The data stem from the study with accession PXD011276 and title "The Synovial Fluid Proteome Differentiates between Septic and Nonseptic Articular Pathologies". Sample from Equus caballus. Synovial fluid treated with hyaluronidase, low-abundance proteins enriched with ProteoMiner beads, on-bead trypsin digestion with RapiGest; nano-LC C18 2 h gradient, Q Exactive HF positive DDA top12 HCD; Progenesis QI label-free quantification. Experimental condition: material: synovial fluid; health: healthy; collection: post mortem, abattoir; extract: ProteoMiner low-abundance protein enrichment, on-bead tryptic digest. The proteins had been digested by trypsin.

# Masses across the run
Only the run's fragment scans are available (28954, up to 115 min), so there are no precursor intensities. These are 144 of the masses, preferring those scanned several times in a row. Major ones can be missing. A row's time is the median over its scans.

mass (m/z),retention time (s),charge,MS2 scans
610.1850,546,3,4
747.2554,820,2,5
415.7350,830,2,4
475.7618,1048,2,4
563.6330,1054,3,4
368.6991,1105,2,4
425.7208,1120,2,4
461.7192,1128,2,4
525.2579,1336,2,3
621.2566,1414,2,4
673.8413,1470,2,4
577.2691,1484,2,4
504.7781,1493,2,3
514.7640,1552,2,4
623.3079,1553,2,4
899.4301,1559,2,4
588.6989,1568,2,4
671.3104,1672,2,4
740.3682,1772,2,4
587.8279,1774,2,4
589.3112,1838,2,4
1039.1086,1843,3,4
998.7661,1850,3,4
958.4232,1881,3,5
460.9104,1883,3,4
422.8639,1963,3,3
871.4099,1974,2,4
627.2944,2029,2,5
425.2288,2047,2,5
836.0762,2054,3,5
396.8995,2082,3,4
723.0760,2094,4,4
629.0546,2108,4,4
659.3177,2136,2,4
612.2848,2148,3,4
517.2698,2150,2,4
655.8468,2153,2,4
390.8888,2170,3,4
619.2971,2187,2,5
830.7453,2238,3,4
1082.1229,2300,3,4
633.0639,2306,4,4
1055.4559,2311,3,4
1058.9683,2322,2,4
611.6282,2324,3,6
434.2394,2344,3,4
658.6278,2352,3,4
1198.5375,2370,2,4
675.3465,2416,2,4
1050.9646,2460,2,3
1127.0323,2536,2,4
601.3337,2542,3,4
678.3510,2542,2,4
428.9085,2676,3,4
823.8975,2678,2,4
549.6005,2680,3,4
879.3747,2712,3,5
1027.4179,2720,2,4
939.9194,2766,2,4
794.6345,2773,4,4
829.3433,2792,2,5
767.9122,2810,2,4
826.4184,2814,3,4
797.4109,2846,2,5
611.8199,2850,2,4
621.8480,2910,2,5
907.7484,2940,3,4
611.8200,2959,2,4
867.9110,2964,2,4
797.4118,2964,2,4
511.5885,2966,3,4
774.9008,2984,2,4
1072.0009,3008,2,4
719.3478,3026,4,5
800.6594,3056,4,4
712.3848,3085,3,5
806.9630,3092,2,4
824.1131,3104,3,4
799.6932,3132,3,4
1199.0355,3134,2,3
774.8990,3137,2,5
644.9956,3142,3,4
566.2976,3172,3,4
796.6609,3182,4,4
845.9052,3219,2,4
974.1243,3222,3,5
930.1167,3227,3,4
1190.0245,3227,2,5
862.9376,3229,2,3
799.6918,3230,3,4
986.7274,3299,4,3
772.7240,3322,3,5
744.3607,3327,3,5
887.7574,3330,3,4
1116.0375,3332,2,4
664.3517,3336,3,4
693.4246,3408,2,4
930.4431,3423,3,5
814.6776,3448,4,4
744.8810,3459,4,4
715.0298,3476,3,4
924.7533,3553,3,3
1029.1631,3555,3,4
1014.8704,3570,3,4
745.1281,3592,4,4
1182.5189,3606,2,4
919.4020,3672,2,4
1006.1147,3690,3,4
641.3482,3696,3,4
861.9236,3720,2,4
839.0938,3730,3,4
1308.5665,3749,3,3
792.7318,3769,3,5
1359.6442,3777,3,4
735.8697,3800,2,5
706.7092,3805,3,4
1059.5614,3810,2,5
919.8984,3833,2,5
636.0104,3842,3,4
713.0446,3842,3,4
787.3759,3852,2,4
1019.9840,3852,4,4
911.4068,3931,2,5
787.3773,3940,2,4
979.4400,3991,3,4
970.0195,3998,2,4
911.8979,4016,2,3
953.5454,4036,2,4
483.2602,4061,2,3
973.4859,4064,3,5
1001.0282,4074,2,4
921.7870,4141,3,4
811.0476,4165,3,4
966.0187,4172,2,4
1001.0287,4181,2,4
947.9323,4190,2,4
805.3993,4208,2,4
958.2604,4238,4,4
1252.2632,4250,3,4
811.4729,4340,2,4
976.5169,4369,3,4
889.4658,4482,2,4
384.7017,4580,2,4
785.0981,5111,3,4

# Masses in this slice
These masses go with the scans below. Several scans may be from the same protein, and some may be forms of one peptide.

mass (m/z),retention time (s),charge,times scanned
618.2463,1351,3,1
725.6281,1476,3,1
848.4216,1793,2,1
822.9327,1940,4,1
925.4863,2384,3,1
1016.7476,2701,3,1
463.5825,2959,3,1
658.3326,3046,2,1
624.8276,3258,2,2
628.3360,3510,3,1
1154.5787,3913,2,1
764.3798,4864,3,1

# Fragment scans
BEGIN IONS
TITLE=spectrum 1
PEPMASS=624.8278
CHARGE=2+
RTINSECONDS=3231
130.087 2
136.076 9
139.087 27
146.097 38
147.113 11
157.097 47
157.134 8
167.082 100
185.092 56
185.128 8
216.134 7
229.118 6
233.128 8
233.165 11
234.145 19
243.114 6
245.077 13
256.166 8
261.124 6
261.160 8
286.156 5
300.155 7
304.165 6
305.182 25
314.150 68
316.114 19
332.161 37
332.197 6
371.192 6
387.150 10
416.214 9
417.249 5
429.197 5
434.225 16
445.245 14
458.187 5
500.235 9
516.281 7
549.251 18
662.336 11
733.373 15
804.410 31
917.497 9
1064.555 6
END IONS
Peaks accounted for: 130.087 (y1-NH3), 147.113 (y1), 256.166 (int(LAA)), 304.165 (a3), 314.150 (b3-H2O), 332.161 (b3), 445.245 (b4), 516.281 (b5), 662.336 (y5), 733.373 (y6), 804.410 (y7), 917.497 (y8)
Ranking: {"SMLLAAQQVC(+57.02)K": "98%"}

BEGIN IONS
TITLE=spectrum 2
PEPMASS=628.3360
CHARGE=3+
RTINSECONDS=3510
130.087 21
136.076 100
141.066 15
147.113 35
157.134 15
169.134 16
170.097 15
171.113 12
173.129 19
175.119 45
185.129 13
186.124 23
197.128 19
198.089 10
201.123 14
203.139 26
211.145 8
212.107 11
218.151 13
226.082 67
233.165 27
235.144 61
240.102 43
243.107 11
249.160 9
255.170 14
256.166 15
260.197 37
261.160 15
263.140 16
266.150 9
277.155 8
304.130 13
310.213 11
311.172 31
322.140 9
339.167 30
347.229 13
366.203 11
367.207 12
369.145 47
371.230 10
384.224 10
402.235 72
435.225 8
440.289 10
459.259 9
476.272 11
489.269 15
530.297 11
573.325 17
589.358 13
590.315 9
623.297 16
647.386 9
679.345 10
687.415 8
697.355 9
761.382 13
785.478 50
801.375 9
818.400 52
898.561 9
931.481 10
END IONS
Peaks accounted for: 130.087 (y1-NH3), 136.076 (imm(Y)), 147.113 (y1), 201.123 (y2-NH3), 218.151 (y2), 235.144 (a2), 256.166 (int(LAA)), 263.140 (b2), 304.130 (int(ASY-H2O)), 322.140 (int(ASY)), 384.224 (y4-H2O), 402.235 (y4), 435.225 (int(ASYL)), 489.269 (y5), 590.315 (y6), 679.345 (b6-H2O), 697.355 (b6), 761.382 (y8), 801.375 (y9-NH3), 818.400 (y9), 931.481 (y10)
Ranking: {"YVASYLLAALGGNTSPSAK": "99%"}

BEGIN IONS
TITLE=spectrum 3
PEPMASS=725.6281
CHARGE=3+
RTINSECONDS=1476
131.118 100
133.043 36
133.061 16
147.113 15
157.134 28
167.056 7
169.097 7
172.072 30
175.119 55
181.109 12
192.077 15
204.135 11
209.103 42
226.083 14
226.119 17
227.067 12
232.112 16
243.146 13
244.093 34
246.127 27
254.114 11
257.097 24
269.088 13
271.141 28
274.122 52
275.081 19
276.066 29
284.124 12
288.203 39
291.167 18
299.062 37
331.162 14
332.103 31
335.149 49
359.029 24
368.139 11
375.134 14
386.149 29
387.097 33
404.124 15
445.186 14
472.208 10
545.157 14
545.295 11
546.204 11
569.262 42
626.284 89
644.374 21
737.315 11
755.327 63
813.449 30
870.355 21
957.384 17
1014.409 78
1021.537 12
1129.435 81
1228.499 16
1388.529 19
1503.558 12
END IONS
Peaks accounted for: 133.043 (imm(C(cam))), 172.072 (int(NG)), 175.119 (y1), 244.093 (int(QD)), 246.127 (a2), 271.141 (int(NGV)), 274.122 (b2), 275.081 (int(C(+57.02)N)), 276.066 (int(DC(+57.02))), 284.124 (int(EGP)), 332.103 (int(C(+57.02)NG)), 335.149 (y2), 375.134 (int(DC(+57.02)V)), 404.124 (int(QDC(+57.02))), 445.186 (b4), 472.208 (y3), 569.262 (y4), 626.284 (y5), 737.315 (y6-H2O), 755.327 (y6), 870.355 (y7), 957.384 (y8), 1014.409 (y9), 1129.435 (y10), 1228.499 (y11), 1388.529 (y12), 1503.558 (y13)
Ranking: {"LC(+57.02)NGVQDC(+57.02)VDGSDEGPHC(+57.02)R": "99%"}

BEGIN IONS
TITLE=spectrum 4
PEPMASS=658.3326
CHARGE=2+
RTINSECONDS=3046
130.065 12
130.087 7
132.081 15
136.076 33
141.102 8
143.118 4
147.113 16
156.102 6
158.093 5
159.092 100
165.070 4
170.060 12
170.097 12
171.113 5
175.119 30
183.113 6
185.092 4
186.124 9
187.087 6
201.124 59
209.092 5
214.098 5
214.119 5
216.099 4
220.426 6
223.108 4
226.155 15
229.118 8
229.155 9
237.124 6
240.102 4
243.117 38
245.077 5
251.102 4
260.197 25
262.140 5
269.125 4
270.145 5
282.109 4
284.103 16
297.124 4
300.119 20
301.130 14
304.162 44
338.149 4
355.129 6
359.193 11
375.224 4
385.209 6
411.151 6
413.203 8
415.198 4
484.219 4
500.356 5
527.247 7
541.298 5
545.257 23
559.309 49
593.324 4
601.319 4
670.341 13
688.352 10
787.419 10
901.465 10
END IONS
Peaks accounted for: 130.087 (y1-NH3), 147.113 (y1), 159.092 (imm(W)), 185.092 (int(PS)), 186.124 (int(NV-CO)), 201.124 (a2), 214.119 (int(NV)), 229.118 (b2), 260.197 (y2), 282.109 (int(PSD-H2O)), 300.119 (int(PSD)), 301.130 (int(WN)), 375.224 (y3), 385.209 (y7-H2O²⁺), 413.203 (int(VEPS)), 415.198 (b3), 541.298 (y5-H2O), 559.309 (y5), 670.341 (y6-H2O), 688.352 (y6), 787.419 (y7), 901.465 (y8)
Ranking: {"DIWNVEPSDLK": "99%"}

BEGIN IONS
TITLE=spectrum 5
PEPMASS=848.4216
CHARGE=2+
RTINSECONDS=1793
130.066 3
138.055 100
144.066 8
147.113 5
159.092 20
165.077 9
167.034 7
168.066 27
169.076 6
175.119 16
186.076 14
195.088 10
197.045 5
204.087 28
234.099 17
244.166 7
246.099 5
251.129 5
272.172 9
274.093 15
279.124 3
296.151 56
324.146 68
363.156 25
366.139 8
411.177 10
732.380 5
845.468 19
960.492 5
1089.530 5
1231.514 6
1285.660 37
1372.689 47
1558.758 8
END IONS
Peaks accounted for: 159.092 (imm(W)), 175.119 (y1), 272.172 (y2), 296.151 (a2), 324.146 (b2), 411.177 (b3), 732.380 (y6), 845.468 (y7), 960.492 (y8), 1089.530 (y9), 1285.660 (y11), 1372.689 (y12), 1558.758 (y13)
Ranking: {"HWSPVEDIC(+57.02)TAKPR": "99%"}

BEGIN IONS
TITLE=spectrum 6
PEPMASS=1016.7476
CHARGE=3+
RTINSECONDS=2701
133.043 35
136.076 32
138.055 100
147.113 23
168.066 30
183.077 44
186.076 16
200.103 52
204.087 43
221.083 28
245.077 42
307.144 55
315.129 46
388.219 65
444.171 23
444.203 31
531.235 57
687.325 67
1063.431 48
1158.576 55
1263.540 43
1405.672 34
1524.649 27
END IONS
Peaks accounted for: 133.043 (imm(C(cam))), 147.113 (y1), 183.077 (b2-NH3), 200.103 (b2), 245.077 (int(DE)), 307.144 (y2), 315.129 (b3), 444.171 (b4), 444.203 (y3), 531.235 (y4), 687.325 (y6), 1063.431 (y9), 1263.540 (y11), 1524.649 (y13)
Ranking: {"AQDEFEC(+57.02)ANGEC(+57.02)INFSLTC(+57.02)DGVSHC(+57.02)K": "90%"}

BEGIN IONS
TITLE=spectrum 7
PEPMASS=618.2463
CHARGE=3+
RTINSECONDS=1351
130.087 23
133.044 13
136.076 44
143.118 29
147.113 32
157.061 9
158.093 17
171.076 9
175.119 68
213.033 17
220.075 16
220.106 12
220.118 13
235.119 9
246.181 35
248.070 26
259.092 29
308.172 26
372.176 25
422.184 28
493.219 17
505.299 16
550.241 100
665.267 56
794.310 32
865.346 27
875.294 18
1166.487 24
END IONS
Peaks accounted for: 133.044 (imm(C(cam))), 158.093 (y1-NH3), 175.119 (y1), 220.075 (a2), 248.070 (b2), 422.184 (y3), 493.219 (y4), 550.241 (y5), 665.267 (y6), 794.310 (y7), 865.346 (y8), 875.294 (b8), 1166.487 (y11)
Ranking: {"SC(+57.02)AC(+57.02)AHGMLAEDGASC(+57.02)R": "99%"}

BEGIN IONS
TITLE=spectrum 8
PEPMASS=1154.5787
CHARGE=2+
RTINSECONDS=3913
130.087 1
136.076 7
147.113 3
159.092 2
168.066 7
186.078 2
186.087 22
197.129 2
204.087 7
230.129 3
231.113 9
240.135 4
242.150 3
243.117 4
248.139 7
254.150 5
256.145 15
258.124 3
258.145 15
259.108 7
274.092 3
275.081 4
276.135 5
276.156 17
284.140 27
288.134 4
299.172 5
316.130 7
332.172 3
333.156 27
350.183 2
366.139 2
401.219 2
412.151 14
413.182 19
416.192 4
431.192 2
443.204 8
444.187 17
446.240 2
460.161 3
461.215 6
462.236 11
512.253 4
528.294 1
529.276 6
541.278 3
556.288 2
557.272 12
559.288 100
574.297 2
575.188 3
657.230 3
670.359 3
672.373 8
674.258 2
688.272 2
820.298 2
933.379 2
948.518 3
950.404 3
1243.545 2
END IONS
Peaks accounted for: 130.087 (y1-NH3), 136.076 (imm(Y)), 147.113 (y1), 159.092 (imm(W)), 186.087 (int(GQ)), 242.150 (int(QI)), 248.139 (a2), 256.145 (int(PW-CO)), 258.124 (b2-H2O), 258.145 (y2-H2O), 259.108 (b2-NH3), 275.081 (int(NC(+57.02))), 276.135 (b2), 276.156 (y2), 284.140 (int(PW)), 299.172 (int(GQI)), 316.130 (b3-NH3), 333.156 (b3), 413.182 (int(PWE)), 443.204 (b4-H2O), 444.187 (b4-NH3), 446.240 (int(FGQI)), 460.161 (int(NC(+57.02)NA)), 461.215 (b4), 462.236 (y3), 541.278 (y4-H2O), 556.288 (b5-H2O), 557.272 (b5-NH3), 559.288 (y4), 574.297 (b5), 670.359 (b6-NH3), 672.373 (y5), 948.518 (y7), 1243.545 (b11-H2O)
Ranking: {"QFGQILNC(+57.02)NADVYLIPWEK": "99%"}

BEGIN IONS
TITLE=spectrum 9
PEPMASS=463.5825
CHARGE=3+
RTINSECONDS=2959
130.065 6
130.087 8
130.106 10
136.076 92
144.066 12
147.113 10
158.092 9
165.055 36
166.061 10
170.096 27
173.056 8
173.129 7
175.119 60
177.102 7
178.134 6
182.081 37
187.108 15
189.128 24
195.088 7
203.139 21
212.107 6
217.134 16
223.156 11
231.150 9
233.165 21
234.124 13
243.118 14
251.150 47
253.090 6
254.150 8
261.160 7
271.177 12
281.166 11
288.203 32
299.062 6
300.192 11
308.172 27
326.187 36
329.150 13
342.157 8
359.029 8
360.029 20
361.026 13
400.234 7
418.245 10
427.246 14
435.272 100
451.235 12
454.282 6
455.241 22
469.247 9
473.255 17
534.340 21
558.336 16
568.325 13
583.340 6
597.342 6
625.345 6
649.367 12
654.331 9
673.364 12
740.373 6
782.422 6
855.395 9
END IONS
Peaks accounted for: 158.092 (y1-NH3), 175.119 (y1), 223.156 (a2), 251.150 (b2), 271.177 (y2-NH3), 288.203 (y2), 308.172 (b3), 342.157 (int(HGF)), 418.245 (y3-NH3), 427.246 (a4), 435.272 (y3), 455.241 (b4), 534.340 (y4), 568.325 (b5), 625.345 (b6), 649.367 (y5), 740.373 (b7), 855.395 (b8)
Ranking: {"LHGFLGDDVFLR": "99%"}

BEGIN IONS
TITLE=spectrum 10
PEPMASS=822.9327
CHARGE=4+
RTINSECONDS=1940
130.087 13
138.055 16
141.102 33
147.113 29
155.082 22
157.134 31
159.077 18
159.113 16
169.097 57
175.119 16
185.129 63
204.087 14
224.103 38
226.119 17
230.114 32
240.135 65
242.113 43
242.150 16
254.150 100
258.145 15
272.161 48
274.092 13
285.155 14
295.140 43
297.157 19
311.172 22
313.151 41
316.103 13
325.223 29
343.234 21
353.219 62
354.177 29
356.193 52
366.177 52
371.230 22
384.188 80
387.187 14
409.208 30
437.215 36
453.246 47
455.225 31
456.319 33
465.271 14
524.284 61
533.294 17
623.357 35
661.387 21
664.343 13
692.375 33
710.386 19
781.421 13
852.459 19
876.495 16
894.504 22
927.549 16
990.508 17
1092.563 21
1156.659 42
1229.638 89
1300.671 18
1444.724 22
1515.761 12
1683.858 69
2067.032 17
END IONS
Peaks accounted for: 130.087 (y1-NH3), 147.113 (y1), 157.134 (a2), 185.129 (b2), 224.103 (int(PGS-H2O)), 226.119 (int(PAG)), 230.114 (int(SAA)), 240.135 (int(AAP)), 242.113 (int(PGS)), 242.150 (int(AVA)), 254.150 (b3-H2O), 258.145 (y2-H2O), 272.161 (b3), 285.155 (int(GGAV)), 297.157 (int(AAPG)), 311.172 (int(AAPA)), 313.151 (int(APGS)), 343.234 (a4), 353.219 (b4-H2O), 354.177 (int(PAGGA)), 371.230 (b4), 384.188 (int(PGSAA)), 387.187 (y3-H2O), 453.246 (int(PAGGAV)), 455.225 (int(PAAGSA)), 533.294 (y4), 661.387 (y5), 876.495 (b11-H2O), 894.504 (b11), 990.508 (y8), 1229.638 (y11), 1300.671 (y12), 1444.724 (y14), 1515.761 (y15), 1683.858 (y17), 2067.032 (y22)
Ranking: {"LASVPAGGAVAVSAAPGSAAPAAGSAPAAAEEKKEEK": "90%"}

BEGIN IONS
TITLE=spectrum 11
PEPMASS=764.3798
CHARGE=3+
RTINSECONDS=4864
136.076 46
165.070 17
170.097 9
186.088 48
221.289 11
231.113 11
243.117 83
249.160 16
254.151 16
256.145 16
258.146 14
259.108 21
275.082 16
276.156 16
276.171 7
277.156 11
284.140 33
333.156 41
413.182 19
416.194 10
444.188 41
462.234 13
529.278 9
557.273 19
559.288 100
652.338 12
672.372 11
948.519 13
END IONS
Relative to scan 8, this peptide measures about 17.03 Da lighter. Recurring here: scan 8's y2, y3, y4, y5 and y7. Shifted by that mass: scan 8's b2 to 259.108, b4 to 444.188, b5 to 557.273.
Peaks accounted for: 136.076 (imm(Y)), 186.088 (int(GQ)), 231.113 (a2), 249.160 (int(YL-CO)), 256.145 (int(PW-CO)), 258.146 (y2-H2O), 259.108 (b2), 275.082 (int(NC(+57.02))), 276.156 (y2), 277.156 (int(YL)), 284.140 (int(PW)), 333.156 (int(FGQ)), 413.182 (int(PWE)), 416.194 (a4), 444.188 (b4), 462.234 (y3), 529.278 (a5), 557.273 (b5), 559.288 (y4), 672.372 (y5), 948.519 (y7)
Ranking: {"(-17.03)-QFGQILNC(+57.02)NADVYLIPWEK": "90%"}

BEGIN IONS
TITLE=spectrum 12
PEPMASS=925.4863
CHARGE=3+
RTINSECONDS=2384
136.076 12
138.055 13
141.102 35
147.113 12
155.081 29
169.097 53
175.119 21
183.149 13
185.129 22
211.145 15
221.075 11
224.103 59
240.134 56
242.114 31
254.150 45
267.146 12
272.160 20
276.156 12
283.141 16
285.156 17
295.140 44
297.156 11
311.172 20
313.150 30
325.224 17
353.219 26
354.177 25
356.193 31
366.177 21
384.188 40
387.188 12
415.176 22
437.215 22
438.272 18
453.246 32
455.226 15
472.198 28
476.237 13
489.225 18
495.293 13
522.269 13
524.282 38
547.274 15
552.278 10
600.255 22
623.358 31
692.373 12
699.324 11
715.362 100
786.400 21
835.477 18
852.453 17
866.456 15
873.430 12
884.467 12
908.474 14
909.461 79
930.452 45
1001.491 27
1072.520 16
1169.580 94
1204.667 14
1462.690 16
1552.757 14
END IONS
Relative to scan 10, this peptide measures about 514.26 Da lighter. The peaks in common include scan 10's b2, b3 and y1. Moved by the same mass: that scan's y8 to 476.237 (y4 here), y11 to 715.362 (y7 here), y12 to 786.400 (y8 here), y14 to 930.452 (y10 here), y15 to 1001.491 (y11 here).
Peaks accounted for: 147.113 (y1), 185.129 (b2), 224.103 (int(PGS-H2O)), 240.134 (int(AAP)), 242.114 (int(PGS)), 254.150 (b3-H2O), 272.160 (b3), 276.156 (y2), 283.141 (int(PAGG)), 285.156 (int(GGAV)), 297.156 (int(AAPG)), 311.172 (int(AAPA)), 313.150 (int(APGS)), 353.219 (b4-H2O), 354.177 (int(PAGGA)), 384.188 (int(PGSAA)), 387.188 (y3-H2O), 437.215 (y9²⁺), 453.246 (int(PAGGAV)), 455.226 (int(PAAGSA)), 476.237 (y4), 547.274 (y5), 715.362 (y7), 786.400 (y8), 873.430 (y9), 930.452 (y10), 1001.491 (y11), 1072.520 (y12), 1169.580 (y13), 1204.667 (b15-H2O), 1552.757 (y18)
Ranking: {"LASVPAGGAVAVSAAPGSAAPAAGSAPAAAEEK": "90%"}

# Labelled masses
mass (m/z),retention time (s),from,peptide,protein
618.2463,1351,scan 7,SC(+57.02)AC(+57.02)AHGMLAEDGASC(+57.02)R,LRP1
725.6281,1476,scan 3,LC(+57.02)NGVQDC(+57.02)VDGSDEGPHC(+57.02)R,LRP1
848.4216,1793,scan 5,HWSPVEDIC(+57.02)TAKPR,SERPINC1
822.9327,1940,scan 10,LASVPAGGAVAVSAAPGSAAPAAGSAPAAAEEKKEEK,RPLP2
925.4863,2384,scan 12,LASVPAGGAVAVSAAPGSAAPAAGSAPAAAEEK,RPLP2
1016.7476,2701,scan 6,AQDEFEC(+57.02)ANGEC(+57.02)INFSLTC(+57.02)DGVSHC(+57.02)K,LRP1
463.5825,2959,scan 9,LHGFLGDDVFLR,PYGL
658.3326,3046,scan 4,DIWNVEPSDLK,PYGL
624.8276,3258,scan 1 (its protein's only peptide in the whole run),SMLLAAQQVC(+57.02)K,TFAP2C (rests on one peptide)
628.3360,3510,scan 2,YVASYLLAALGGNTSPSAK,RPLP2
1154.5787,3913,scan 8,QFGQILNC(+57.02)NADVYLIPWEK,KNG1
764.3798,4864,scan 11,(-17.03)-QFGQILNC(+57.02)NADVYLIPWEK,KNG1

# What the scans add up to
- Scans 2, 10 and 12: 3 peptides of Large ribosomal subunit protein P2 (RPLP2, H9GZL8). These scans cover residues 3-21 and 64-100 of its 117 residues.
- Scans 3, 6 and 7: 3 peptides of Prolow-density lipoprotein receptor-related protein 1 (LRP1, F6PMY4). These scans cover residues 91-109, 2196-2212 and 2543-2568 of its 4561 residues.
- Scans 4 and 9: 2 peptides of Alpha-1,4 glucan phosphorylase (PYGL, A0A9L0TSV9). These scans cover residues 522-533 and 824-834 of its 952 residues.